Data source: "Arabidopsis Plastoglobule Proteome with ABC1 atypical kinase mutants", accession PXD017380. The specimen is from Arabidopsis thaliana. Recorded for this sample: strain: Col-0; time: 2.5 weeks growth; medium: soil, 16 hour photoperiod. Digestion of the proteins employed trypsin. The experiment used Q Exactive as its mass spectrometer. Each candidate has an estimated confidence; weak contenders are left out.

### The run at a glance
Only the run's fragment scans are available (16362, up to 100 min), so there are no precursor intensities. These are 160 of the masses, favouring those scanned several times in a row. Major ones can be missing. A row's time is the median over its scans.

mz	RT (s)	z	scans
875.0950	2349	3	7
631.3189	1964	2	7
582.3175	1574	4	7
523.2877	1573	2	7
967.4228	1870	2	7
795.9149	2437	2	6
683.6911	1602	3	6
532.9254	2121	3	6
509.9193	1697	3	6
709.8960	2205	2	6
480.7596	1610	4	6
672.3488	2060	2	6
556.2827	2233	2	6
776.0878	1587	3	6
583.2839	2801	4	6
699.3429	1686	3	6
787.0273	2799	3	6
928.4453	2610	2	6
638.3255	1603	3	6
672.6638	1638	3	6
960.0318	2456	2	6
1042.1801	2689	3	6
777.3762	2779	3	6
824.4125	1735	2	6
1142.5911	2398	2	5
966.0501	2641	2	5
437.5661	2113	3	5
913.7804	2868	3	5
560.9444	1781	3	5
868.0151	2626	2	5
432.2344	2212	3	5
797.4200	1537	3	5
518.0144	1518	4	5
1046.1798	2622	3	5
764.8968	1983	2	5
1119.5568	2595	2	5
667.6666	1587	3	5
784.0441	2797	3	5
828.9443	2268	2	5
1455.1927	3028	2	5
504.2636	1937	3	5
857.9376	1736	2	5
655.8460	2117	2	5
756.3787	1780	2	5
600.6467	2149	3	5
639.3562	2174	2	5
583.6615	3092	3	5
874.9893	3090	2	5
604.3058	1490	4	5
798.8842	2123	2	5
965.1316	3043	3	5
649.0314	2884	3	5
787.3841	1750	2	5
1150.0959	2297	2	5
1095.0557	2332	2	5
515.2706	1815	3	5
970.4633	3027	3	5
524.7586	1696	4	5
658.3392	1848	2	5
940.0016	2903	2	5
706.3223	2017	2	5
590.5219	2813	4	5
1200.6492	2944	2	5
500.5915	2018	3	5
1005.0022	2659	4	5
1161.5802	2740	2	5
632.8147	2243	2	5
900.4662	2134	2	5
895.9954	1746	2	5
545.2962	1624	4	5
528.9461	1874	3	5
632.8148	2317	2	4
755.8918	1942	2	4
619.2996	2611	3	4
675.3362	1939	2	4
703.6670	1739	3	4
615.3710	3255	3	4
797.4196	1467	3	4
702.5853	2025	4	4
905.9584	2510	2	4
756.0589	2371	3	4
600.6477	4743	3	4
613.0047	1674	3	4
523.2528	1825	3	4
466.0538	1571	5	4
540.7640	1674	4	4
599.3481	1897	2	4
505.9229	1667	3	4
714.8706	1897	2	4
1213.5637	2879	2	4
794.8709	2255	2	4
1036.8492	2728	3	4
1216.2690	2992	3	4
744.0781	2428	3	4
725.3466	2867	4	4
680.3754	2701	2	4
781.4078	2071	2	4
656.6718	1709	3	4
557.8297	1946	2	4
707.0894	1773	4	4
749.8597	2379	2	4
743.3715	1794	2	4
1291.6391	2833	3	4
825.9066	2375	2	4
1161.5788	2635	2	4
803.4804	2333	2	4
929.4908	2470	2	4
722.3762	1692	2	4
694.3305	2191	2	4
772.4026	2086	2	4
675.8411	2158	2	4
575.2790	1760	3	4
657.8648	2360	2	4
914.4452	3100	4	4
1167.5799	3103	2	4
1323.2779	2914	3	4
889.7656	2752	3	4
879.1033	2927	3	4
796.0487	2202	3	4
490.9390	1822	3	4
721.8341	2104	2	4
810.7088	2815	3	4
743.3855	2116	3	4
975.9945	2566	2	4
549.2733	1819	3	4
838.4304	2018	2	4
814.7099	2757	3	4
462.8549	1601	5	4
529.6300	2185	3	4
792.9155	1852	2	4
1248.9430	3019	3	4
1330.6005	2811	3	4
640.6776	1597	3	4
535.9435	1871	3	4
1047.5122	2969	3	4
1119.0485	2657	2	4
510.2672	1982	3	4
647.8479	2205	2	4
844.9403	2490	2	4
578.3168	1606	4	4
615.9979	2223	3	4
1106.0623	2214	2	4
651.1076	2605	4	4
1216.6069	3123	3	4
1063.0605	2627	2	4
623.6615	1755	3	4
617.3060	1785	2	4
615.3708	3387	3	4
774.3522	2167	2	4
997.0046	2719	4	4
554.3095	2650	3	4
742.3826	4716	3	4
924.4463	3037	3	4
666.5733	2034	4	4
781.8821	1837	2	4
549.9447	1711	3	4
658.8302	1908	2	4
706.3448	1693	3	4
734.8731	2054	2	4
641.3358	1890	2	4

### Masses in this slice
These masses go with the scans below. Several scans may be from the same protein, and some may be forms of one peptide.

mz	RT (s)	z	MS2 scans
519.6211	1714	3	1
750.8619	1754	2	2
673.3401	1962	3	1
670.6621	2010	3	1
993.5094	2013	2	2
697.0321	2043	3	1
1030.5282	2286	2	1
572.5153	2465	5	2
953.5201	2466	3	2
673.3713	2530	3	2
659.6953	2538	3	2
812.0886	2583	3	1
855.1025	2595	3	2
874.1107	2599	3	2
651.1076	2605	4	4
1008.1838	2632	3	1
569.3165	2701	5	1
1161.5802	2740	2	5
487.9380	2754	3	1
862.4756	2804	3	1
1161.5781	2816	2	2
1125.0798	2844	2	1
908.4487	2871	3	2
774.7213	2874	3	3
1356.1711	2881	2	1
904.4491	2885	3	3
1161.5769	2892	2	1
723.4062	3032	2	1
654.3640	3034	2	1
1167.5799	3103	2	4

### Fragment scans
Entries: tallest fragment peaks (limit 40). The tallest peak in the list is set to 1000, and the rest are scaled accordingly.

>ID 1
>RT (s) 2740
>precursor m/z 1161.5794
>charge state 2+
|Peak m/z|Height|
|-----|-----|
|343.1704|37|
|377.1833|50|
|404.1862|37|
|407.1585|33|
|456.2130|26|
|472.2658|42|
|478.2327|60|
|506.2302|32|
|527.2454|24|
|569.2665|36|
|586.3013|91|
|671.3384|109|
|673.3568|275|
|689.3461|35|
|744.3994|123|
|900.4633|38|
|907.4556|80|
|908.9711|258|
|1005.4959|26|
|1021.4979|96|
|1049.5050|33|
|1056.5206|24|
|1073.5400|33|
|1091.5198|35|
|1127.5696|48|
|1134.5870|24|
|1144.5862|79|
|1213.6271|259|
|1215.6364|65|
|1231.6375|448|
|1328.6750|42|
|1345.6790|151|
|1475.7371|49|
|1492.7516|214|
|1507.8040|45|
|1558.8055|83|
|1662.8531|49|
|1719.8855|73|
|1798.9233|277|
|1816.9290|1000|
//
Best hit: GEVGYPGGIFNPLNFAP[Oxidation]TQEAK
Estimated confidence: very weak, 30%
Source protein: Chlorophyll a-b binding protein 4, chloroplastic (LHCA4, P27521), if the peptide is right
Explained peaks: y17 (1816.9290) | y11 (1231.6375) | y17-H2O (1798.9233) | y11-H2O (1213.6271) | y17²⁺ (908.9711) | y13 (1492.7516) | y12 (1345.6790) | y6-H2O (671.3384) | y9 (1021.4979) | PGGIFN internal (586.3013) | y8 (907.4556) | y16 (1719.8855) | a5 (478.2327) | y15 (1662.8531) | y17-NH3²⁺ (900.4633) | y6 (689.3461) | b11 (1091.5198) | b5 (506.2302) | y10 (1134.5870)

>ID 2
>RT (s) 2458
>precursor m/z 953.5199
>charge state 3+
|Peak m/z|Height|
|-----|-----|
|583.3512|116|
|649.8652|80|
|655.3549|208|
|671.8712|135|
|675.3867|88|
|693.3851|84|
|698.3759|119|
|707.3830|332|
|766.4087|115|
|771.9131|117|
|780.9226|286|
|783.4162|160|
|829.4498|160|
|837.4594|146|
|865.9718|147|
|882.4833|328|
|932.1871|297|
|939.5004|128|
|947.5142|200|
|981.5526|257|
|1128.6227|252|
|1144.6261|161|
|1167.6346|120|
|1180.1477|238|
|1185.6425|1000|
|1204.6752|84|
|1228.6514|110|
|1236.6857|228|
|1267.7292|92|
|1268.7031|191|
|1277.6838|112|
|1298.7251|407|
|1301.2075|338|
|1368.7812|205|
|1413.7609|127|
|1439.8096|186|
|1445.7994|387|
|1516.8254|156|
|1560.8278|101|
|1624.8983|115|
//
Best hit: EKELANGRLAM[Oxidation]LAFLGFVVQHNVTGK
Estimated confidence: very strong, 99%
Source protein: Chlorophyll a-b binding protein 4, chloroplastic (LHCA4, P27521)
Explained peaks: y11 (1185.6425) | y12 (1298.7251) | y13 (1445.7994) | y24²⁺ (1301.2075) | b13²⁺ (707.3830) | y8 (882.4833) | prec-CH4SO³⁺ (932.1871) | b14²⁺ (780.9226) | y9 (981.5526) | y10 (1128.6227) | y22²⁺ (1180.1477) | y23²⁺ (1236.6857) | y6 (655.3549) | prec-H2O³⁺ (947.5142) | y21²⁺ (1144.6261) | y7 (783.4162) | y14 (1516.8254) | b16²⁺ (865.9718) | b15²⁺ (837.4594) | b17²⁺ (939.5004) | b13 (1413.7609) | y11-H2O (1167.6346) | b13-H2O²⁺ (698.3759) | b14-H2O²⁺ (771.9131) | b23²⁺ (1277.6838) | b14 (1560.8278) | y12²⁺ (649.8652)

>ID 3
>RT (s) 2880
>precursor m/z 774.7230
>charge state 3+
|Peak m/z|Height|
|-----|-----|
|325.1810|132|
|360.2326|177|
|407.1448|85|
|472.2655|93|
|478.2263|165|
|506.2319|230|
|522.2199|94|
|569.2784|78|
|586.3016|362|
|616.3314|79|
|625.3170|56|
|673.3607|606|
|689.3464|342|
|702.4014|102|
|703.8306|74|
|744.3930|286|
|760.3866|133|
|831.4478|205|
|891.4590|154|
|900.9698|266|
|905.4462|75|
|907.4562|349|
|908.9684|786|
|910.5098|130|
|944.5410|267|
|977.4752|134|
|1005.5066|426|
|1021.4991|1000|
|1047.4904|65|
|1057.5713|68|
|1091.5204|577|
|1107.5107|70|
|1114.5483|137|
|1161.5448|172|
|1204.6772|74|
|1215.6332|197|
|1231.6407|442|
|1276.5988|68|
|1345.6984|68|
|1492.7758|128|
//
Best hit: GEVGYPGGIFNP[Oxidation]LNFAPTQEAK
Estimated confidence: very weak, 25%
Also possible: GEVGYPGGIFNPLNFAP[Oxidation]TQEAK (very weak, 10%)
The doubt is over which residue is modified.
Source protein: Chlorophyll a-b binding protein 4, chloroplastic (LHCA4, P27521), if the peptide is right
Explained peaks for the first candidate: y17²⁺ (908.9684) | y6 (673.3607) | b11 (1091.5204) | y11 (1231.6407) | y9 (1005.5066) | PGGIFN internal (586.3016) | y7 (744.3930) | b5 (506.2319) | y8 (891.4590) | b10 (977.4752) | y13 (1492.7758) | y11²⁺ (616.3314) | y12 (1345.6984)

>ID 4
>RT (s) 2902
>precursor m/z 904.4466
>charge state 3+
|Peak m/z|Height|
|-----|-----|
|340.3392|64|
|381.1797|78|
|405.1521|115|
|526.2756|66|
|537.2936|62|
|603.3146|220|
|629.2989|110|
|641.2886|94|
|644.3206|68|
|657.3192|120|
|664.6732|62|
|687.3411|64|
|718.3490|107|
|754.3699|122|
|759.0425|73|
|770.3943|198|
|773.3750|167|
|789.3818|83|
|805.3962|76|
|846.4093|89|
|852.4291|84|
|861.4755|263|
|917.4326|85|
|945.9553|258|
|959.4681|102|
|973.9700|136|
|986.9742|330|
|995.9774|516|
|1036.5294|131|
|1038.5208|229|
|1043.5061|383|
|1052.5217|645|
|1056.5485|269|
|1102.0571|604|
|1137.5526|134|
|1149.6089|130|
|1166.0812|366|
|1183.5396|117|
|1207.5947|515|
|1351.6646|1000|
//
Best hit: GPFENLLQHLSDPW[Trp->Kynurenin]HNTIVQTFN
Estimated confidence: very weak, 35%
Source protein: Chlorophyll a-b binding protein 4, chloroplastic (LHCA4, P27521), if the peptide is right
Explained peaks: b12 (1351.6646) | b18²⁺ (1052.5217) | b19²⁺ (1102.0571) | b17²⁺ (995.9774) | b21-H2O²⁺ (1207.5947) | b18-H2O²⁺ (1043.5061) | b20²⁺ (1166.0812) | b17-H2O²⁺ (986.9742) | b9 (1036.5294) | b10 (1149.6089) | b7-NH3 (754.3699) | b6-NH3 (641.2886) | y3 (381.1797)

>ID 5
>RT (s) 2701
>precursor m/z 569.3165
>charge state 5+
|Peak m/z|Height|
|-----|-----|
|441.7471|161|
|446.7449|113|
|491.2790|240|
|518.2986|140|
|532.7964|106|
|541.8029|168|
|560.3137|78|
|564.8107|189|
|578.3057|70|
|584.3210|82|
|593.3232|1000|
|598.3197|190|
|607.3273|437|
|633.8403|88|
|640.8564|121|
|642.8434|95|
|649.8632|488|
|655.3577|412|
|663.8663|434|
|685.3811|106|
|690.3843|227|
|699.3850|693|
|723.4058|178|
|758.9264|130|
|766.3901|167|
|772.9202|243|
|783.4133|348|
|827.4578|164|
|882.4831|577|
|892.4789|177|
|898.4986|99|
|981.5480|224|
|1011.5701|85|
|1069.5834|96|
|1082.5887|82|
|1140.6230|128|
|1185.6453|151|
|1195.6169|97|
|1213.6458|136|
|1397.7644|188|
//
Compared with scan 2, the neutral mass is about 15.99 Da lighter. Recurring here: scan 2's y6, y7, y8, y9, y11 and y12²⁺. Shifted by that mass, divided by the ion's charge: scan 2's b13 to 1397.7644, b13²⁺ to 699.3850, b14²⁺ to 772.9202.
Best hit: EKELANGRLAMLAFLGFVVQHNVTGK
Estimated confidence: very strong, 99%
Source protein: Chlorophyll a-b binding protein 4, chloroplastic (LHCA4, P27521)
Explained peaks: y11²⁺ (593.3232) | b13²⁺ (699.3850) | y8 (882.4831) | y12²⁺ (649.8632) | b11²⁺ (607.3273) | b12²⁺ (663.8663) | y6 (655.3577) | y7 (783.4133) | b14²⁺ (772.9202) | y9²⁺ (491.2790) | b13-H2O²⁺ (690.3843) | y9 (981.5480) | b11-H2O²⁺ (598.3197) | y10²⁺ (564.8107) | b13 (1397.7644) | y13²⁺ (723.4058) | b10²⁺ (541.8029) | y7-NH3 (766.3901) | y8²⁺ (441.7471) | y11 (1185.6453) | y5 (518.2986) | b11 (1213.6458) | y14²⁺ (758.9264) | y12-H2O²⁺ (640.8564) | b10-H2O²⁺ (532.7964) | b11-H2O (1195.6169) | b9 (1011.5701) | y11-H2O²⁺ (584.3210) | b10 (1082.5887)

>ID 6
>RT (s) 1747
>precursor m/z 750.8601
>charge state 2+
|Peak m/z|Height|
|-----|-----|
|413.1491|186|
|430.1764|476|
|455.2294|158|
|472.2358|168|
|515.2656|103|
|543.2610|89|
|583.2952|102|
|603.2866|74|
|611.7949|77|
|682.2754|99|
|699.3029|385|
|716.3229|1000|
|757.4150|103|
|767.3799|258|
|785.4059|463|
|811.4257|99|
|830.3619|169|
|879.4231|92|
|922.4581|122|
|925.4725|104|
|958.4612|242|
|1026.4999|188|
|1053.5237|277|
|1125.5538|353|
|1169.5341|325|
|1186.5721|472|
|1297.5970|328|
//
Best hit: WQDIKNPGSVNQD
Estimated confidence: very strong, 99%
Source protein: Chlorophyll a-b binding protein 4, chloroplastic (LHCA4, P27521)
Explained peaks: y7 (716.3229) | b3 (430.1764) | y11 (1186.5721) | b6 (785.4059) | y7-NH3 (699.3029) | b10 (1125.5538) | y12-NH3 (1297.5970) | y11-NH3 (1169.5341) | y10-H2O (1053.5237) | b6-H2O (767.3799) | y9 (958.4612) | b9 (1026.4999) | b3-NH3 (413.1491) | y8 (830.3619) | PGSVN internal (455.2294) | b8-NH3 (922.4581) | a4 (515.2656) | b4 (543.2610) | b11-NH3²⁺ (611.7949)

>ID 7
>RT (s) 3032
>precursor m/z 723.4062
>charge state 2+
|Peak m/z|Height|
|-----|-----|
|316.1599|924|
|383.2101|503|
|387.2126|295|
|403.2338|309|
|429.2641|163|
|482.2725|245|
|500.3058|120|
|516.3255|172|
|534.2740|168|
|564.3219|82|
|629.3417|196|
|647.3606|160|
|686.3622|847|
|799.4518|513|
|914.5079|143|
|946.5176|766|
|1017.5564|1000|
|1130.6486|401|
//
Best hit: LAMLAFLGFVVQH
Estimated confidence: very strong, 99%
Source protein: Chlorophyll a-b binding protein 4, chloroplastic (LHCA4, P27521)
Explained peaks: y9 (1017.5564) | y6 (686.3622) | y8 (946.5176) | y7 (799.4518) | y3 (383.2101) | y10 (1130.6486) | GFVV internal (403.2338) | y4 (482.2725) | y5 (629.3417) | b6 (647.3606)

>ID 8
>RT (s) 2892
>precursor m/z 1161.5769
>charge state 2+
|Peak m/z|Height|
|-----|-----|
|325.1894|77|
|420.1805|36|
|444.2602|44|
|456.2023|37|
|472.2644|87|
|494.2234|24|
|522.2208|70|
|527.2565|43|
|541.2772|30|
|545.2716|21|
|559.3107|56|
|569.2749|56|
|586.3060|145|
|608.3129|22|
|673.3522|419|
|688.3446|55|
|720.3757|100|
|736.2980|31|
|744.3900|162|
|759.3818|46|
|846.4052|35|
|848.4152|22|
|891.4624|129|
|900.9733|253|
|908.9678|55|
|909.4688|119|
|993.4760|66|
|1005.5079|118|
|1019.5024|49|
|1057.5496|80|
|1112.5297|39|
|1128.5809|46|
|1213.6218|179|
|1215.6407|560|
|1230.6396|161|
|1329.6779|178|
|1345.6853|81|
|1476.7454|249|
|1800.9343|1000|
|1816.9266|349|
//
Best hit: no peptide assigned

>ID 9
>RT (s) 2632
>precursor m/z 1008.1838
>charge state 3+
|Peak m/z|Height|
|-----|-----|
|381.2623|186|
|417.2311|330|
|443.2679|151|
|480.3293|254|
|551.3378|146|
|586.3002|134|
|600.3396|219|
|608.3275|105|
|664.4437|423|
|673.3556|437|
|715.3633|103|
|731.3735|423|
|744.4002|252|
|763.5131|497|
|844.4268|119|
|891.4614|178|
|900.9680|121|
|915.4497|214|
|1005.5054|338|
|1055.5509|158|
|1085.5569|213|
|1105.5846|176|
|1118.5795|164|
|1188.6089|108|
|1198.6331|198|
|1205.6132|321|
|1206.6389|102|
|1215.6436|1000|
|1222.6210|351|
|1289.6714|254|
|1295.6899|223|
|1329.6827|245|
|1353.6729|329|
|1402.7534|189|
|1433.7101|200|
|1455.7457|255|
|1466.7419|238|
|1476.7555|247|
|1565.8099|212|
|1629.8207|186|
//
Best hit: QYSLPKGEVGYPGGIFNPLNFAPTQEAK
Estimated confidence: strong, 90%
Source protein: Chlorophyll a-b binding protein 4, chloroplastic (LHCA4, P27521)
Explained peaks: y11 (1215.6436) | y6 (673.3556) | b11 (1222.6210) | y9 (1005.5054) | y7 (744.4002) | y13 (1476.7555) | y12 (1329.6827) | b14 (1433.7101) | y11-NH3 (1198.6331) | y15-NH3 (1629.8207) | y8 (891.4614) | y10 (1118.5795) | PGGIFN internal (586.3002) | y17²⁺ (900.9680) | y11²⁺ (608.3275)

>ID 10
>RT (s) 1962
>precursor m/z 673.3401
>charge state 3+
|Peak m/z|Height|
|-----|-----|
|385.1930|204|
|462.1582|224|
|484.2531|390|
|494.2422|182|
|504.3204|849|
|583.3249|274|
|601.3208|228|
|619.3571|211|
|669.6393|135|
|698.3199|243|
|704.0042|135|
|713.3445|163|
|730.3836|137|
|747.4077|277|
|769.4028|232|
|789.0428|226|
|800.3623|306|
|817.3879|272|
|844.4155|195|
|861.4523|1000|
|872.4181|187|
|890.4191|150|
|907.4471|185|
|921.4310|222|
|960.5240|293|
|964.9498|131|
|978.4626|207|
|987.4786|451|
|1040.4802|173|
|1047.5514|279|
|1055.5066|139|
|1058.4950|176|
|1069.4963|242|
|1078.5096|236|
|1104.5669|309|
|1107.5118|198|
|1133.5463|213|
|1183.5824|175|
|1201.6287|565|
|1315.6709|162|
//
Best hit: W[Dioxidation]QDIKNPGSVNQDPIFK
Estimated confidence: strong, 85%
Source protein: Chlorophyll a-b binding protein 4, chloroplastic (LHCA4, P27521)
Explained peaks: y7 (861.4523) | y4 (504.3204) | y11 (1201.6287) | y10 (1104.5669) | b6-NH3 (800.3623) | y8 (960.5240) | y9 (1047.5514) | y6 (747.4077) | b6 (817.3879) | y11²⁺ (601.3208) | b9 (1058.4950) | b9-H2O (1040.4802) | y12 (1315.6709) | y6-NH3 (730.3836)

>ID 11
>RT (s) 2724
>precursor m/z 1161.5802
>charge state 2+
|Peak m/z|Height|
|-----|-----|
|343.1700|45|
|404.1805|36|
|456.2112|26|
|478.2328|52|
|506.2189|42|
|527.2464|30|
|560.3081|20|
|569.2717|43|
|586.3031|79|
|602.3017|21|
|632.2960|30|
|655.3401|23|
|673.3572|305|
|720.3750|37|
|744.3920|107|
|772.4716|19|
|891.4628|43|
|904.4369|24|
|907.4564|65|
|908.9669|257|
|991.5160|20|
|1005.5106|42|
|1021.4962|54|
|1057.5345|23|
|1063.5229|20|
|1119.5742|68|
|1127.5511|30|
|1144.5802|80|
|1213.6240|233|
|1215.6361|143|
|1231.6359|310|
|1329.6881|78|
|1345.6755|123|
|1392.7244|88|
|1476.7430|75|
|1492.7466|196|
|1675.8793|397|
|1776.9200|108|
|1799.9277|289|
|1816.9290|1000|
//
Best hit: GEVGYPGGIFNP[Oxidation]LNFAPTQEAK
Estimated confidence: very weak, 25%
Also possible: GEVGYP[Oxidation]GGIFNPLNFAPTQEAK (very weak, 10%)
The doubt is over which residue is modified.
Source protein: Chlorophyll a-b binding protein 4, chloroplastic (LHCA4, P27521), if the peptide is right
Explained peaks for the first candidate: y17 (1816.9290) | y11 (1231.6359) | y6 (673.3572) | y17²⁺ (908.9669) | y11-H2O (1213.6240) | y13 (1492.7466) | y12 (1345.6755) | y7 (744.3920) | PGGIFN internal (586.3031) | a5 (478.2328) | y8 (891.4628) | y9 (1005.5106) | b5 (506.2189) | PTQEA internal (527.2464) | PTQE internal (456.2112) | y6-H2O (655.3401)

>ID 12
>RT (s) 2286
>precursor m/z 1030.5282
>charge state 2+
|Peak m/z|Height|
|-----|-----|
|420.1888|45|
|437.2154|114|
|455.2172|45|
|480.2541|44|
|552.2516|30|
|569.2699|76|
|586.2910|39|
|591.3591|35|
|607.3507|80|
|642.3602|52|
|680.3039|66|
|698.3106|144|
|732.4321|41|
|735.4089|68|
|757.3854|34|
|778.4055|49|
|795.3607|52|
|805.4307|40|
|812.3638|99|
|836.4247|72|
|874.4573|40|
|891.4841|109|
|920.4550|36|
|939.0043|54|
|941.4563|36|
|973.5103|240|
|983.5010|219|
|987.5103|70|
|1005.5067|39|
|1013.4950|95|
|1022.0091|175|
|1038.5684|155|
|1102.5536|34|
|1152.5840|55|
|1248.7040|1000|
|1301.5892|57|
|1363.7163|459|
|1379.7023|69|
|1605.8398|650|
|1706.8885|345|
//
Best hit: NPGSVNQDPIFK[Formyl]QYSLPK
Estimated confidence: strong, 90%
Source protein: Chlorophyll a-b binding protein 4, chloroplastic (LHCA4, P27521)
Explained peaks: y10 (1248.7040) | y13 (1605.8398) | y11 (1363.7163) | y17²⁺ (973.5103) | prec-NH3²⁺ (1022.0091) | y8 (1038.5684) | b5-H2O (437.2154) | b8 (812.3638) | y5 (607.3507) | b6 (569.2699) | y6 (735.4089) | b7-NH3 (680.3039) | PIFK[Formyl]Q internal (642.3602) | PIFK[Formyl]QY internal (805.4307) | b6-NH3 (552.2516)

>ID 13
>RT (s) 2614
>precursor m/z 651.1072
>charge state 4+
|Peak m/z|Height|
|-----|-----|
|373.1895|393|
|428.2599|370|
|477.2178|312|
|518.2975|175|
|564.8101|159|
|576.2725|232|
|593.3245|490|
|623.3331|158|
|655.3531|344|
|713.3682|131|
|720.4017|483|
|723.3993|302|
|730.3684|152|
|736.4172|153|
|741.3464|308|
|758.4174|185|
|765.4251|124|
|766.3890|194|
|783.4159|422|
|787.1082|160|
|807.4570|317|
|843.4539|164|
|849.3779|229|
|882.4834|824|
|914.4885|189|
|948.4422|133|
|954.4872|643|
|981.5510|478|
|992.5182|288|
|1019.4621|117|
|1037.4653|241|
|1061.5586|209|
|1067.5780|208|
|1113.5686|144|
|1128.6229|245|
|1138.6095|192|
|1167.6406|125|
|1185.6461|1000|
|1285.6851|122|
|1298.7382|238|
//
Relative to scan 2, this peptide measures about 257.14 Da lighter. Shared peaks include scan 2's y6, y7, y8, y9, y10, y11 and y12.
Best hit: ELANGRLAM[Oxidation]LAFLGFVVQHNVTGK
Estimated confidence: strong, 90%
Source protein: Chlorophyll a-b binding protein 4, chloroplastic (LHCA4, P27521)
Explained peaks: y11 (1185.6461) | y8 (882.4834) | b9-H2O (954.4872) | y11²⁺ (593.3245) | y9 (981.5510) | y7 (783.4159) | y6 (655.3531) | b8-H2O (807.4570) | y13²⁺ (723.3993) | y10 (1128.6229) | y12 (1298.7382) | b10-H2O (1067.5780) | y7-NH3 (766.3890) | b11-H2O (1138.6095) | y5 (518.2975) | y22³⁺ (787.1082) | y10²⁺ (564.8101) | b6-H2O (623.3331) | b7-H2O (736.4172) | y11-H2O (1167.6406) | b12-H2O (1285.6851)

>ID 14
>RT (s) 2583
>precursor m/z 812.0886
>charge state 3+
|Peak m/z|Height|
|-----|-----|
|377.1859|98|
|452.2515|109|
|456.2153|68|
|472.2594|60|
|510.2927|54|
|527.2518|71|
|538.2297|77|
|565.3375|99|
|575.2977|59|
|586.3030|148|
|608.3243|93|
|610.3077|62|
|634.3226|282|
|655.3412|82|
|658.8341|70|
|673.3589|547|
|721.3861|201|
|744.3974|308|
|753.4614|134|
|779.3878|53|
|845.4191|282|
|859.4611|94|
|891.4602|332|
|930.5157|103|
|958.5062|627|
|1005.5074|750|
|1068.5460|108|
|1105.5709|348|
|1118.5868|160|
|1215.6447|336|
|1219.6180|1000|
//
Compared with scan 9, the neutral mass is about 588.29 Da lighter. Shared peaks include scan 9's y6, y7, y8, y9, y10, y11 and y11²⁺. Moved by the same mass: that scan's b11 to 634.3226 (b6 here), b14 to 845.4191 (b9 here).
Best hit: KGEVGYPGGIFNPLNFAPTQEAK
Estimated confidence: strong, 90%
Source protein: Chlorophyll a-b binding protein 4, chloroplastic (LHCA4, P27521)
Explained peaks: b12 (1219.6180) | y9 (1005.5074) | b10 (958.5062) | y6 (673.3589) | b11 (1105.5709) | y11 (1215.6447) | y8 (891.4602) | y7 (744.3974) | b6 (634.3226) | b9 (845.4191) | y10 (1118.5868) | PGGIFN internal (586.3030) | y11²⁺ (608.3243) | y6-H2O (655.3412) | PTQEA internal (527.2518) | b13²⁺ (658.8341) | b12²⁺ (610.3077) | IFNP internal (472.2594)

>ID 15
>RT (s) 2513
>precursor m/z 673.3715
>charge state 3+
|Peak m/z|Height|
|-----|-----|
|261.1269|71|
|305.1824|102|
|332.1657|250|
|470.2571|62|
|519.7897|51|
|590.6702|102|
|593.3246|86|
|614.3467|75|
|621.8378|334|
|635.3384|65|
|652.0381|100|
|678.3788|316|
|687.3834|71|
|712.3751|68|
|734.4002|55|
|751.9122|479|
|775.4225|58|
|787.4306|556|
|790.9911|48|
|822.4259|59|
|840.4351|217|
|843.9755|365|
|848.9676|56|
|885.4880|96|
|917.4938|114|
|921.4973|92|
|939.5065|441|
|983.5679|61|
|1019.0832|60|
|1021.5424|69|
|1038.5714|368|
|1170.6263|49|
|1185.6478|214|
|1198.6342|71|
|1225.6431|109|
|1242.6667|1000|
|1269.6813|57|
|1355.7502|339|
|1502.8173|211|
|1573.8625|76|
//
Best hit: LAM[Oxidation]LAFLGFVVQH[Carbamidomethyl]NVTGK
Estimated confidence: moderate, 70%
Source protein: Chlorophyll a-b binding protein 4, chloroplastic (LHCA4, P27521), if the peptide is right
Explained peaks: y11 (1242.6667) | y14²⁺ (787.4306) | y13²⁺ (751.9122) | y8 (939.5065) | y9 (1038.5714) | y15²⁺ (843.9755) | y12 (1355.7502) | y11²⁺ (621.8378) | y12²⁺ (678.3788) | b3 (332.1657) | y7 (840.4351) | y10 (1185.6478) | y13 (1502.8173) | y16²⁺ (917.4938) | y11-NH3 (1225.6431) | y3 (305.1824) | prec-CH4SO³⁺ (652.0381) | y16-CH4SO²⁺ (885.4880) | y8-H2O (921.4973) | y10²⁺ (593.3246) | y14 (1573.8625) | M[Oxidation]L internal (261.1269) | y9-NH3 (1021.5424) | y6 (712.3751) | y8²⁺ (470.2571) | y7-H2O (822.4259) | y9²⁺ (519.7897)

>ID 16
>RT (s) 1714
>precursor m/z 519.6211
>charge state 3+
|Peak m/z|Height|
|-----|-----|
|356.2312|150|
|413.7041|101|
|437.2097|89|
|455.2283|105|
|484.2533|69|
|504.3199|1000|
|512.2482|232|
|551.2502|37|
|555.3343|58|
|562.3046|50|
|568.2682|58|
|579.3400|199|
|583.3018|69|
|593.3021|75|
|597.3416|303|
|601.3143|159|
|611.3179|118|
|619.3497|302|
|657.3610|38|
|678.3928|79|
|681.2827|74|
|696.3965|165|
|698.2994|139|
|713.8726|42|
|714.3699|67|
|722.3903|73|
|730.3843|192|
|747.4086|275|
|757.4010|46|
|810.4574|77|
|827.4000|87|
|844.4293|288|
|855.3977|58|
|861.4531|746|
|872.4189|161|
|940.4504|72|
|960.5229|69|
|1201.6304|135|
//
Relative to scan 10, the neutral mass is about 461.16 Da lighter. Shared peaks include that scan's y4, y6, y7, y8, y11 and y11²⁺. Moved by the same mass: that scan's b6 to 356.2312 (b3 here), b9 to 597.3416 (b6 here).
Best hit: IKNPGSVNQDPIFK
Estimated confidence: very strong, 99%
Source protein: Chlorophyll a-b binding protein 4, chloroplastic (LHCA4, P27521)
Explained peaks: y4 (504.3199) | y7 (861.4531) | b6 (597.3416) | y5 (619.3497) | y7-NH3 (844.4293) | y6 (747.4086) | y6-NH3 (730.3843) | y11²⁺ (601.3143) | b3 (356.2312) | y11 (1201.6304) | PGSVN internal (455.2283) | b7-H2O (678.3928) | b8 (810.4574) | y13²⁺ (722.3903) | y8 (960.5229) | y13-NH3²⁺+i (714.3699) | y13-NH3²⁺ (713.8726)

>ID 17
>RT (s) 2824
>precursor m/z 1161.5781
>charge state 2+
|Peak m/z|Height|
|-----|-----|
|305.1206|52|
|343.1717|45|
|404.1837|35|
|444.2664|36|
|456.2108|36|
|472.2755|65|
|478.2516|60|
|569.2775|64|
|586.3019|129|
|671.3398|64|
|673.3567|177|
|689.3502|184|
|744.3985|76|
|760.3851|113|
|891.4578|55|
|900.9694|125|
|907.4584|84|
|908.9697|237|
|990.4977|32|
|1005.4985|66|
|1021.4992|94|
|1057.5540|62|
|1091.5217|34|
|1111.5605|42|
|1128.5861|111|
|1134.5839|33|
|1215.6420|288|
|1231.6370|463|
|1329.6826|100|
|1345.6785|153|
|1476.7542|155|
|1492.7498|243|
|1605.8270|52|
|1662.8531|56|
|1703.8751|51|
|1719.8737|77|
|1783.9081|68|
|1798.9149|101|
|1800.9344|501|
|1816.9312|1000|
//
Best hit: GEVGYPGGIFNPLNFAP[Oxidation]TQEAK
Estimated confidence: moderate, 70%
Source protein: Chlorophyll a-b binding protein 4, chloroplastic (LHCA4, P27521), if the peptide is right
Explained peaks: y17 (1816.9312) | y11 (1231.6370) | y13 (1492.7498) | y17²⁺ (908.9697) | y6 (689.3502) | y12 (1345.6785) | PGGIFN internal (586.3019) | y7 (760.3851) | y17-H2O (1798.9149) | y9 (1021.4992) | y8 (907.4584) | y16 (1719.8737) | y6-H2O (671.3398) | y15 (1662.8531) | y14 (1605.8270) | b11 (1091.5217) | y10 (1134.5839) | y18²⁺ (990.4977)

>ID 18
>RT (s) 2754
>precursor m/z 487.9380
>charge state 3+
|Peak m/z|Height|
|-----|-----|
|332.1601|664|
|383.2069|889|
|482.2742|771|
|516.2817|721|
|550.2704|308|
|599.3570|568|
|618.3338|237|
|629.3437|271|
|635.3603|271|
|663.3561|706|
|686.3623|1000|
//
Relative to scan 7, this peptide measures about 15.99 Da heavier. Recurring here: that scan's y3, y4, y5 and y6. Moved by the same mass: scan 7's b6 to 663.3561.
Best hit: LAM[Oxidation]LAFLGFVVQH
Estimated confidence: very strong, 99%
Source protein: Chlorophyll a-b binding protein 4, chloroplastic (LHCA4, P27521)
Explained peaks: y6 (686.3623) | y3 (383.2069) | y4 (482.2742) | b5 (516.2817) | b6 (663.3561) | b3 (332.1601) | b6-CH4SO (599.3570) | y5 (629.3437) | a6 (635.3603)

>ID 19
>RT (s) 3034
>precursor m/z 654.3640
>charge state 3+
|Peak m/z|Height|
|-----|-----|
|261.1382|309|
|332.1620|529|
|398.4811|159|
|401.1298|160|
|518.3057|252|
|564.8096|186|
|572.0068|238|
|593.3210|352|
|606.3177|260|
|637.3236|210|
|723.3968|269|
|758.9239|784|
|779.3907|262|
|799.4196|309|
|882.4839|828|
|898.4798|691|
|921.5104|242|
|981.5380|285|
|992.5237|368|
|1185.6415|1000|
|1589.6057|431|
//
Against scan 18, the neutral mass is about 499.28 Da heavier. Recurring here: that scan's b3. Shifted by that mass: scan 18's y3 to 882.4839 (y8 here), y4 to 981.5380 (y9 here), y6 to 1185.6415 (y11 here).
Best hit: LAM[Oxidation]LAFLGFVVQHNVTGK
Estimated confidence: strong, 90%
Source protein: Chlorophyll a-b binding protein 4, chloroplastic (LHCA4, P27521)
Explained peaks: y11 (1185.6415) | y8 (882.4839) | y14²⁺ (758.9239) | b3 (332.1620) | y11²⁺ (593.3210) | y9 (981.5380) | y13²⁺ (723.3968) | y10²⁺ (564.8096)

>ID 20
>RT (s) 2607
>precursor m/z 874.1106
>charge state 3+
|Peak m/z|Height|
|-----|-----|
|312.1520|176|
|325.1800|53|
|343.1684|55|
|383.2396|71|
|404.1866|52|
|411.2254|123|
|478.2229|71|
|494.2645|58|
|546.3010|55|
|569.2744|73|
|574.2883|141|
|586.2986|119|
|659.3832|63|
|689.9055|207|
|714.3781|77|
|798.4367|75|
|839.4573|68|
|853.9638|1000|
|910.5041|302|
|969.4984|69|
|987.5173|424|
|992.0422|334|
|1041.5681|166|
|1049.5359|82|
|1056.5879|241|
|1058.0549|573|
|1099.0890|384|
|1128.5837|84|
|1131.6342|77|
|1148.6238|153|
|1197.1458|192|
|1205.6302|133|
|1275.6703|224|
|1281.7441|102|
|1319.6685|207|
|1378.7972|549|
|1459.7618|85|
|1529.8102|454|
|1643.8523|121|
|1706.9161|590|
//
Best hit: GEVGYPGGIFNPLNFAPTQEAK[Carbamidomethyl]EK
Estimated confidence: very weak, 30%
Source protein: Chlorophyll a-b binding protein 4, chloroplastic (LHCA4, P27521), if the peptide is right
Explained peaks: y19²⁺ (1058.0549) | y13 (1529.8102) | y8 (987.5173) | y11 (1319.6685) | y10 (1205.6302) | y14 (1643.8523) | y19-NH3²⁺ (1049.5359) | y8²⁺ (494.2645)

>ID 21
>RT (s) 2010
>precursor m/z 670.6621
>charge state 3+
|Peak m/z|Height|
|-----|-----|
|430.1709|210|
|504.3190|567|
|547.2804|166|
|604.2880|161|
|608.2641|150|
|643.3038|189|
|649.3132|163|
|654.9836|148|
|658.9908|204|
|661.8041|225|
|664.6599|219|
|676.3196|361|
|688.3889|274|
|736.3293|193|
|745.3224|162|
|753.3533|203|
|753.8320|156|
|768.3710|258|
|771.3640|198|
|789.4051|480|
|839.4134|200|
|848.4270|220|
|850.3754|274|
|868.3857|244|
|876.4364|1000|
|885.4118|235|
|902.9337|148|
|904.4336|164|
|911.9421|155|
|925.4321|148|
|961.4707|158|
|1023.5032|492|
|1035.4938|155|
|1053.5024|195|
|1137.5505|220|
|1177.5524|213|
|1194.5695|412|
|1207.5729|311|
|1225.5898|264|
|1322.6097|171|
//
Best hit: WQDIKNPGSVNQDPIFK plus an aluminium ion in place of three protons (+23.958 Da), site not determined
Estimated confidence: weak, 40%
Source protein: Chlorophyll a-b binding protein 4, chloroplastic (LHCA4, P27521), if the peptide is right
Explained peaks: y4 (504.3190) | y11-H2O (1207.5729) | b15-NH3²⁺ (850.3754) | y11 (1225.5898) | b6-NH3 (768.3710) | y7-NH3 (868.3857) | y7 (885.4118) | y12-NH3²⁺ (661.8041) | y15²⁺ (848.4270) | prec-H2O³⁺ (664.6599) | b3 (430.1709) | y6-H2O (753.3533) | y15-H2O²⁺ (839.4134) | y6 (771.3640) | y9-H2O (1053.5024) | y5 (643.3038) | y12-NH3 (1322.6097) | b13-NH3²⁺ (745.3224) | y11-H2O²⁺ (604.2880) | b13²⁺ (753.8320)

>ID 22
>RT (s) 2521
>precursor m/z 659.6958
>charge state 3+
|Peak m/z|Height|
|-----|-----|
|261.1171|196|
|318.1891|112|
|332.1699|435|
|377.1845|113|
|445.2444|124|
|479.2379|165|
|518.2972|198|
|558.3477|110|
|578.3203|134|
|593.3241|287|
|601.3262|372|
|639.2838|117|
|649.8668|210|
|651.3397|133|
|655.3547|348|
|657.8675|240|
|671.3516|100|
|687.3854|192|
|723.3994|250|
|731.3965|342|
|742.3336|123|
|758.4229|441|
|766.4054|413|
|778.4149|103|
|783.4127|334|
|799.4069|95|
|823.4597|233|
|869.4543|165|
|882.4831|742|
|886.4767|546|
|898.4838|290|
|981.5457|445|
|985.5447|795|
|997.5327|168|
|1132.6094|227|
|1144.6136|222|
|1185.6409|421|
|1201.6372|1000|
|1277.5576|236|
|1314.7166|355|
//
Best hit: no confident match

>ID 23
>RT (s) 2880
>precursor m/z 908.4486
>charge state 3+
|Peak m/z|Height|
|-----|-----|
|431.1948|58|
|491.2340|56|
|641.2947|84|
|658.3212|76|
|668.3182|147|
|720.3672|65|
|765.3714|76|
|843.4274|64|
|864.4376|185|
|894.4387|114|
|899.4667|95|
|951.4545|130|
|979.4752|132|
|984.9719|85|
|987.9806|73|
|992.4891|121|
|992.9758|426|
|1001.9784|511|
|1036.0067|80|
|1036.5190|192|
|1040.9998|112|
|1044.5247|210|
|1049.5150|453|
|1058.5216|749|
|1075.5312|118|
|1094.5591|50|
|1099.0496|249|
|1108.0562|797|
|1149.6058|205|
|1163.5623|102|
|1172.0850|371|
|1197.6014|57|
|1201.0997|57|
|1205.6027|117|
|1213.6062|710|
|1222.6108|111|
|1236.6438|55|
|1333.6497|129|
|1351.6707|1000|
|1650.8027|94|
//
Best hit: GPFENLLQHLSDPW[Oxidation]HNTIVQTFN
Estimated confidence: weak, 50%
Also possible: GPFENLLQHLSDP[Oxidation]WHNTIVQTFN (very weak, 15%); GPFENLLQHLSDPWH[Oxidation]NTIVQTFN (very weak, 10%)
The doubt is over which residue is modified.
Source protein: Chlorophyll a-b binding protein 4, chloroplastic (LHCA4, P27521), if the peptide is right
Explained peaks for the first candidate: b12 (1351.6707) | b19²⁺ (1108.0562) | b18²⁺ (1058.5216) | b21-H2O²⁺ (1213.6062) | b17²⁺ (1001.9784) | b18-H2O²⁺ (1049.5150) | b17-H2O²⁺ (992.9758) | b20²⁺ (1172.0850) | b19-H2O²⁺ (1099.0496) | b10 (1149.6058) | b9 (1036.5190) | b16²⁺ (951.4545) | y22²⁺ (1333.6497) | b15²⁺ (894.4387) | b21²⁺ (1222.6108) | b20-NH3²⁺ (1163.5623) | b8 (899.4667) | b14 (1650.8027) | b6-NH3 (641.2947) | b6 (658.3212) | PW[Oxidation]HNTI internal (765.3714) | b4 (431.1948) | b11 (1236.6438)

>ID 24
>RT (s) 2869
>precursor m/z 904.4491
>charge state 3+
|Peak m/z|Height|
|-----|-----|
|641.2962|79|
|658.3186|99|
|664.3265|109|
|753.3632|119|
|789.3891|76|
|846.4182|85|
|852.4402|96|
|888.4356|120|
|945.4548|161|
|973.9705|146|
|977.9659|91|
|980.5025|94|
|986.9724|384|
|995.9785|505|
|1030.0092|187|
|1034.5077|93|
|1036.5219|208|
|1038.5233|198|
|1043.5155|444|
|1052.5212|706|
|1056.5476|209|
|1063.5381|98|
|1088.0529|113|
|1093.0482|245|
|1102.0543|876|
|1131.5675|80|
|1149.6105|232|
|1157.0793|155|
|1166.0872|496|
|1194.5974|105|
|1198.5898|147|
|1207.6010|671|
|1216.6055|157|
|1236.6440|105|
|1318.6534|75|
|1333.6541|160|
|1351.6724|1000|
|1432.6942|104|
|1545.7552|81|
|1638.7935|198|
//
Best hit: GPFENLLQHLSDPW[Trp->Kynurenin]HNTIVQTFN
Estimated confidence: strong, 85%
Source protein: Chlorophyll a-b binding protein 4, chloroplastic (LHCA4, P27521)
Explained peaks: b12 (1351.6724) | b19²⁺ (1102.0543) | b18²⁺ (1052.5212) | b21-H2O²⁺ (1207.6010) | b17²⁺ (995.9785) | b20²⁺ (1166.0872) | b18-H2O²⁺ (1043.5155) | b17-H2O²⁺ (986.9724) | b19-H2O²⁺ (1093.0482) | b10 (1149.6105) | b9 (1036.5219) | b14 (1638.7935) | b16²⁺ (945.4548) | b12-H2O (1333.6541) | b21²⁺ (1216.6055) | b20-H2O²⁺ (1157.0793) | b15²⁺ (888.4356) | b11 (1236.6440) | b6 (658.3186) | b6-NH3 (641.2962) | y22-H2O²⁺ (1318.6534)

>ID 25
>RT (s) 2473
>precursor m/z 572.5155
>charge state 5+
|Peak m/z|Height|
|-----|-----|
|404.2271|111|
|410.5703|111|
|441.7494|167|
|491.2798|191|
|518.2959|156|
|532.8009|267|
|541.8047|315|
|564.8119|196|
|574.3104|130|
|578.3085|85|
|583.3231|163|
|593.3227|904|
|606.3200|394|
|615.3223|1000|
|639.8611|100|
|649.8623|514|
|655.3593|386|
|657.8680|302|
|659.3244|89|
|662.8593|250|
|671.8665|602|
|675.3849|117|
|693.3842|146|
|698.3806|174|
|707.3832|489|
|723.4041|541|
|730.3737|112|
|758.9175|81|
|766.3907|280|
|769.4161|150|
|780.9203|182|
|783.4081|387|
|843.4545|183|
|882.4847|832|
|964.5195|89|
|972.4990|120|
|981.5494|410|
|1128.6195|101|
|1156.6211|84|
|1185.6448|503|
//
The same neutral mass as scan 2, in a different charge state and at about the same time. The peaks in common include scan 2's b14²⁺, y6, y7, y8, y9, y10, y11 and y12²⁺.
Best hit: EKELANGRLAM[Oxidation]LAFLGFVVQHNVTGK
Estimated confidence: strong, 90%
Source protein: Chlorophyll a-b binding protein 4, chloroplastic (LHCA4, P27521)
Explained peaks: b11²⁺ (615.3223) | y11²⁺ (593.3227) | y8 (882.4847) | b12²⁺ (671.8665) | y13²⁺ (723.4041) | y12²⁺ (649.8623) | y11 (1185.6448) | b13²⁺ (707.3832) | y9 (981.5494) | b11-H2O²⁺ (606.3200) | y7 (783.4081) | y6 (655.3593) | b10²⁺ (541.8047) | y7-NH3 (766.3907) | b10-H2O²⁺ (532.8009) | b12-H2O²⁺ (662.8593) | y10²⁺ (564.8119) | y9²⁺ (491.2798) | b14²⁺ (780.9203) | b13-H2O²⁺ (698.3806) | y8²⁺ (441.7494) | y5 (518.2959) | y10 (1128.6195) | y9-NH3 (964.5195) | y14²⁺ (758.9175)

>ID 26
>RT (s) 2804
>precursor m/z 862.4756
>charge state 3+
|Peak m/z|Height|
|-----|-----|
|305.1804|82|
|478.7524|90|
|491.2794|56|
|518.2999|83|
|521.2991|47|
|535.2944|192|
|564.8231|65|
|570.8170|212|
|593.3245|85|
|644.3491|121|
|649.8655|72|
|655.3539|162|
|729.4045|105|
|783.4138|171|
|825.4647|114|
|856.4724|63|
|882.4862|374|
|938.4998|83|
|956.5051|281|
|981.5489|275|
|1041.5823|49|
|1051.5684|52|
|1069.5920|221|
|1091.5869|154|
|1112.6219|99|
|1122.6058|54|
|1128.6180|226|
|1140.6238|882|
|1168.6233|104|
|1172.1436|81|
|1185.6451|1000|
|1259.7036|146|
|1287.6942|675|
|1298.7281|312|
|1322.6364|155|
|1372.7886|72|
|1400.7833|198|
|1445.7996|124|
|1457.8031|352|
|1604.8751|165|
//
Compared with scan 13, this peptide measures about 15.99 Da lighter. Recurring here: scan 13's y6, y7, y8, y9, y10, y11, y11²⁺ and y12.
Best hit: ELANGRLAMLAFLGFVVQHNVTGK
Estimated confidence: very strong, 99%
Source protein: Chlorophyll a-b binding protein 4, chloroplastic (LHCA4, P27521)
Explained peaks: y11 (1185.6451) | b11 (1140.6238) | b12 (1287.6942) | y8 (882.4862) | b14 (1457.8031) | y12 (1298.7281) | b9 (956.5051) | y9 (981.5489) | y10 (1128.6180) | b10 (1069.5920) | b11²⁺ (570.8170) | b13 (1400.7833) | b10²⁺ (535.2944) | y7 (783.4138) | b15 (1604.8751) | y6 (655.3539) | b20²⁺ (1091.5869) | a12 (1259.7036) | y13 (1445.7996) | b12²⁺ (644.3491) | b8 (825.4647) | b14²⁺ (729.4045) | y11-NH3 (1168.6233) | a11 (1112.6219) | b9²⁺ (478.7524) | y11²⁺ (593.3245) | b9-H2O (938.4998) | y5 (518.2999) | y3 (305.1804) | y22²⁺ (1172.1436) | y12²⁺ (649.8655) | a13 (1372.7886) | prec-H2O³⁺ (856.4724) | y9²⁺ (491.2794) | b11-H2O (1122.6058) | b10-H2O (1051.5684)

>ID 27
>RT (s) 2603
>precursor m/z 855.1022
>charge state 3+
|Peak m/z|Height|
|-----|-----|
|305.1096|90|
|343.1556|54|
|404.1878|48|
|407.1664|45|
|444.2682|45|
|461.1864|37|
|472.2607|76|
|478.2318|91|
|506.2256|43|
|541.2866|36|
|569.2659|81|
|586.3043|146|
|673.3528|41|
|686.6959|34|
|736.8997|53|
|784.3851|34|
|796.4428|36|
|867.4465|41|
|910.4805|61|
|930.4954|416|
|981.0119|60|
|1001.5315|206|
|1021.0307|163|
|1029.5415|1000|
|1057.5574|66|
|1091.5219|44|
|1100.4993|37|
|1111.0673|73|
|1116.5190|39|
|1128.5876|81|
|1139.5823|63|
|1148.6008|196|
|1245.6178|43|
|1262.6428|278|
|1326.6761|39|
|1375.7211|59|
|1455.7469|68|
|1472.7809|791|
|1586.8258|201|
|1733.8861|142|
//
Best hit: GEVGYPGGIFNPLNFAPTQEAKEK
Estimated confidence: very strong, 99%
Source protein: Chlorophyll a-b binding protein 4, chloroplastic (LHCA4, P27521)
Explained peaks: y19²⁺ (1029.5415) | y13 (1472.7809) | y8 (930.4954) | y11 (1262.6428) | y9 (1001.5315) | y14 (1586.8258) | y10 (1148.6008) | y19-NH3²⁺ (1021.0307) | PGGIFN internal (586.3043) | y15 (1733.8861) | a5 (478.2318) | IFNP internal (472.2607) | y20²⁺ (1111.0673) | y13-NH3 (1455.7469) | y21²⁺ (1139.5823) | y18²⁺ (981.0119) | y12 (1375.7211) | y13²⁺ (736.8997) | b11 (1091.5219) | b5 (506.2256) | y11-NH3 (1245.6178) | y15²⁺ (867.4465)

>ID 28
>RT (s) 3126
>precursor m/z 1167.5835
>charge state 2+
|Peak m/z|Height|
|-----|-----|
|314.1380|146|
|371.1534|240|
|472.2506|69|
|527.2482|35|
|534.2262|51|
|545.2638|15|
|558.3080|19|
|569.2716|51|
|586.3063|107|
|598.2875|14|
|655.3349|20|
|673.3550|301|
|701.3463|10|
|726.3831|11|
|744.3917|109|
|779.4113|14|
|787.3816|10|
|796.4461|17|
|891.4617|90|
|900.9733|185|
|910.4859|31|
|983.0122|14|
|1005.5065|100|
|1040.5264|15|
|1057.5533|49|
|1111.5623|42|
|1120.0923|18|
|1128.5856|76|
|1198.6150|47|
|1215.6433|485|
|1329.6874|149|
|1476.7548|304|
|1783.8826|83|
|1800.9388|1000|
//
Best hit: [Formyl]-GEVGYPGGIFNPLNFAPTQEAK
Estimated confidence: weak, 40%
Source protein: Chlorophyll a-b binding protein 4, chloroplastic (LHCA4, P27521), if the peptide is right
Explained peaks: y17 (1800.9388) | y11 (1215.6433) | y13 (1476.7548) | y6 (673.3550) | y17²⁺ (900.9733) | y12 (1329.6874) | b3 (314.1380) | y7 (744.3917) | y9 (1005.5065) | y8 (891.4617) | b5 (534.2262) | y11-NH3 (1198.6150) | PTQEA internal (527.2482) | y7-H2O (726.3831)

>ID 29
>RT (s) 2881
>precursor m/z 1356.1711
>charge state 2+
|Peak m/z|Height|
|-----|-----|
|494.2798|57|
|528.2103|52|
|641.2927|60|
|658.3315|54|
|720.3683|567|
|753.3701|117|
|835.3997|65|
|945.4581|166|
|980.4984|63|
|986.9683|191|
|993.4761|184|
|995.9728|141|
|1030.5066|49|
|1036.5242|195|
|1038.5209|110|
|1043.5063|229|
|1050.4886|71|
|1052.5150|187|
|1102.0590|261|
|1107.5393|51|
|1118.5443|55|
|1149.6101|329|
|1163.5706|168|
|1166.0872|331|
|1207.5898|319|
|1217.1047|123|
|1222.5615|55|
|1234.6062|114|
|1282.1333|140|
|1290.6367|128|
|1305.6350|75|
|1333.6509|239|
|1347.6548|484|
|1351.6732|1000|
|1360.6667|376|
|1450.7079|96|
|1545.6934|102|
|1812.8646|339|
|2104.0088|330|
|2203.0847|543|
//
Best hit: GPFENLLQHLSDPW[Trp->Kynurenin]HNTIVQTFN
Estimated confidence: very weak, 35%
Source protein: Chlorophyll a-b binding protein 4, chloroplastic (LHCA4, P27521), if the peptide is right
Explained peaks: b12 (1351.6732) | b19 (2203.0847) | prec-NH3²⁺ (1347.6548) | y11 (1360.6667) | y15 (1812.8646) | b20²⁺ (1166.0872) | b18 (2104.0088) | b10 (1149.6101) | b21-H2O²⁺ (1207.5898) | b19²⁺ (1102.0590) | b12-H2O (1333.6509) | b18-H2O²⁺ (1043.5063) | b9 (1036.5242) | b17-H2O²⁺ (986.9683) | b18²⁺ (1052.5150) | b16²⁺ (945.4581) | b17²⁺ (995.9728) | PW[Trp->Kynurenin]HNTI internal (753.3701) | y13-NH3 (1545.6934) | b6-NH3 (641.2927) | b6 (658.3315) | b5-NH3 (528.2103)

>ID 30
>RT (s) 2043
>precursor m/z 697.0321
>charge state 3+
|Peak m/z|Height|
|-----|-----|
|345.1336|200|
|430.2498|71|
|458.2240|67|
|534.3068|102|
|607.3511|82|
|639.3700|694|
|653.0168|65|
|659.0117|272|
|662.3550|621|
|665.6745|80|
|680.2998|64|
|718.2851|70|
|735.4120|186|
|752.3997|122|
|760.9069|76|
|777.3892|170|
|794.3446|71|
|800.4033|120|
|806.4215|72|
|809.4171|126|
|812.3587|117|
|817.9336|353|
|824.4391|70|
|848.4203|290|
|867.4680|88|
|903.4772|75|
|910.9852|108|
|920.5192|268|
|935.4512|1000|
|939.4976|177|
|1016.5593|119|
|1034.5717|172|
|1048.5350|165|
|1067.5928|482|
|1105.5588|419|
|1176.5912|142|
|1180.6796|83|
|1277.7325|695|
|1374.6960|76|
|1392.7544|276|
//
Compared with scan 12, the neutral mass is about 29.03 Da heavier. Recurring here: that scan's b8, y5 and y6. Shifted by that mass: that scan's y8 to 1067.5928, y10 to 1277.7325, y11 to 1392.7544.
Best hit: NPGSVNQDPIFK[Carbamidomethyl]QYSLPK
Estimated confidence: strong, 90%
Source protein: Chlorophyll a-b binding protein 4, chloroplastic (LHCA4, P27521)
Explained peaks: y10 (1277.7325) | y10²⁺ (639.3700) | y8 (1067.5928) | y13²⁺ (817.9336) | y11 (1392.7544) | y7 (920.5192) | y6 (735.4120) | y16²⁺ (939.4976) | y13-NH3²⁺ (809.4171) | y12-NH3²⁺ (752.3997) | b8 (812.3587) | y15²⁺ (910.9852) | y8²⁺ (534.3068) | y14²⁺ (867.4680) | y9 (1180.6796) | y5 (607.3511) | y12²⁺ (760.9069) | b8-H2O (794.3446) | b7-NH3 (680.2998)

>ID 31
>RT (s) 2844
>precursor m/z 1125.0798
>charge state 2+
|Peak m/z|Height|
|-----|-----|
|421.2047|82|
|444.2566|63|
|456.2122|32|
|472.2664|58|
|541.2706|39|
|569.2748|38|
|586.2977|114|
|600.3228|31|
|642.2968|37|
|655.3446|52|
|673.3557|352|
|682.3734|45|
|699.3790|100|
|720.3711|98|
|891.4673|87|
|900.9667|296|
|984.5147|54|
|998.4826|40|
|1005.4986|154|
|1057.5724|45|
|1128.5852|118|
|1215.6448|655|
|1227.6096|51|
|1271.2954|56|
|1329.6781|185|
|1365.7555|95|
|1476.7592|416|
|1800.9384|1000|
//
Against scan 14, the neutral mass is about 185.10 Da lighter. Shared peaks include scan 14's y6, y8, y9 and y11.
Best hit: EVGYPGGIFNPLNFAPTQEAK
Estimated confidence: strong, 90%
Source protein: Chlorophyll a-b binding protein 4, chloroplastic (LHCA4, P27521)
Explained peaks: y17 (1800.9384) | y11 (1215.6448) | y13 (1476.7592) | y6 (673.3557) | y17²⁺ (900.9667) | y12 (1329.6781) | y9 (1005.4986) | PGGIFN internal (586.2977) | y8 (891.4673) | y6-H2O (655.3446) | b12-NH3 (1227.6096) | b7-H2O (642.2968) | PTQE internal (456.2122)

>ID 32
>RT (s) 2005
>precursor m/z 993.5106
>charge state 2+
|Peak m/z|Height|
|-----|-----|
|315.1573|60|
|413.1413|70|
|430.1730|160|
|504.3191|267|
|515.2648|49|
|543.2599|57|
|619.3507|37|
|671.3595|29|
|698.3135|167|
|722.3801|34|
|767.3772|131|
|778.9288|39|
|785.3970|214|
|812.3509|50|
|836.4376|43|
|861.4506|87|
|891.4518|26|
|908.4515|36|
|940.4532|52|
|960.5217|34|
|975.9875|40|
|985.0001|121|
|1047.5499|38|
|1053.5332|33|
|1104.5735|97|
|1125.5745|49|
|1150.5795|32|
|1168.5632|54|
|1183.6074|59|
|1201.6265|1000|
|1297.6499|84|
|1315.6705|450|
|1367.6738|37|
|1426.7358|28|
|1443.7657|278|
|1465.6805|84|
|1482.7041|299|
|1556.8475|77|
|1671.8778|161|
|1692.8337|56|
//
Against scan 10, this peptide measures about 31.99 Da lighter. The peaks in common include scan 10's y4, y7, y8, y9, y10, y11 and y12. Moved by the same mass: scan 10's b6 to 785.3970.
Best hit: WQDIKNPGSVNQDPIFK
Estimated confidence: very strong, 99%
Source protein: Chlorophyll a-b binding protein 4, chloroplastic (LHCA4, P27521)
Explained peaks: y11 (1201.6265) | y12 (1315.6705) | b13 (1482.7041) | y13 (1443.7657) | y4 (504.3191) | b6 (785.3970) | y15 (1671.8778) | b3 (430.1730) | prec-NH3²⁺ (985.0001) | y10 (1104.5735) | y7 (861.4506) | y12-H2O (1297.6499) | b13-NH3 (1465.6805) | y14 (1556.8475) | y11-H2O (1183.6074) | b4 (543.2599) | b15 (1692.8337) | a4 (515.2648) | b10 (1125.5745) | y15²⁺ (836.4376) | y14²⁺ (778.9288) | y9 (1047.5499) | y5 (619.3507) | b12 (1367.6738) | y8 (960.5217) | y13²⁺ (722.3801) | b5 (671.3595) | y13-NH3 (1426.7358)

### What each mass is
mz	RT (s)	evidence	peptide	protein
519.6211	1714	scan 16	IKNPGSVNQDPIFK	LHCA4
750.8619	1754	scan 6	WQDIKNPGSVNQD	LHCA4
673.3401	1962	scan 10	W[Dioxidation]QDIKNPGSVNQDPIFK	LHCA4
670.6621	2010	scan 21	WQDIKNPGSVNQDPIFK with an aluminium ion in place of three protons (+23.958 Da); the site is not settled (only a guess)	LHCA4, if the peptide is right
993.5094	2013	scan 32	WQDIKNPGSVNQDPIFK	LHCA4
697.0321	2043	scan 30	NPGSVNQDPIFK[Carbamidomethyl]QYSLPK	LHCA4
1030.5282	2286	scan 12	NPGSVNQDPIFK[Formyl]QYSLPK	LHCA4
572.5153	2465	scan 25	EKELANGRLAM[Oxidation]LAFLGFVVQHNVTGK	LHCA4
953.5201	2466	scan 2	EKELANGRLAM[Oxidation]LAFLGFVVQHNVTGK	LHCA4
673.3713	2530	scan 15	LAM[Oxidation]LAFLGFVVQH[Carbamidomethyl]NVTGK (uncertain)	LHCA4, if the peptide is right
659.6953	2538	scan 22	not assigned	-
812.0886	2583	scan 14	KGEVGYPGGIFNPLNFAPTQEAK	LHCA4
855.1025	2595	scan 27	GEVGYPGGIFNPLNFAPTQEAKEK	LHCA4
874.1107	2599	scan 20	GEVGYPGGIFNPLNFAPTQEAK[Carbamidomethyl]EK (only a guess)	LHCA4, if the peptide is right
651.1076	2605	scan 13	ELANGRLAM[Oxidation]LAFLGFVVQHNVTGK	LHCA4
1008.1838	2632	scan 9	QYSLPKGEVGYPGGIFNPLNFAPTQEAK	LHCA4
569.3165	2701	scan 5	EKELANGRLAMLAFLGFVVQHNVTGK	LHCA4
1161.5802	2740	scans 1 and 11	GEVGYPGGIFNPLNFAP[Oxidation]TQEAK (only a guess)	LHCA4, if the peptide is right
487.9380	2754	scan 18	LAM[Oxidation]LAFLGFVVQH	LHCA4
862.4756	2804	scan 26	ELANGRLAMLAFLGFVVQHNVTGK	LHCA4
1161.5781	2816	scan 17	GEVGYPGGIFNPLNFAP[Oxidation]TQEAK (uncertain)	LHCA4, if the peptide is right
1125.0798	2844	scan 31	EVGYPGGIFNPLNFAPTQEAK	LHCA4
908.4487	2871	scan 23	GPFENLLQHLSDPW[Oxidation]HNTIVQTFN (uncertain)	LHCA4, if the peptide is right
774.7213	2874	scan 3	GEVGYPGGIFNP[Oxidation]LNFAPTQEAK (only a guess)	LHCA4, if the peptide is right
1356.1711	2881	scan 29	GPFENLLQHLSDPW[Trp->Kynurenin]HNTIVQTFN (only a guess)	LHCA4, if the peptide is right
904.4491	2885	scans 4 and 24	GPFENLLQHLSDPW[Trp->Kynurenin]HNTIVQTFN	LHCA4
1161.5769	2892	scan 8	not assigned	-
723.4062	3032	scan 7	LAMLAFLGFVVQH	LHCA4
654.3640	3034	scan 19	LAM[Oxidation]LAFLGFVVQHNVTGK	LHCA4
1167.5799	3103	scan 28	[Formyl]-GEVGYPGGIFNPLNFAPTQEAK (only a guess)	LHCA4, if the peptide is right

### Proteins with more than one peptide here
- Scans 2, 5, 6, 7, 9, 10, 12, 13, 14, 16, 18, 19, 24, 25, 26, 27, 30, 31 and 32: 13 peptides of Chlorophyll a-b binding protein 4, chloroplastic (LHCA4, P27521). These scans cover residues 158-251 of its 251 residues. Scans 1, 3, 4, 11, 15, 17, 20, 21, 23, 28 and 29 may belong here too.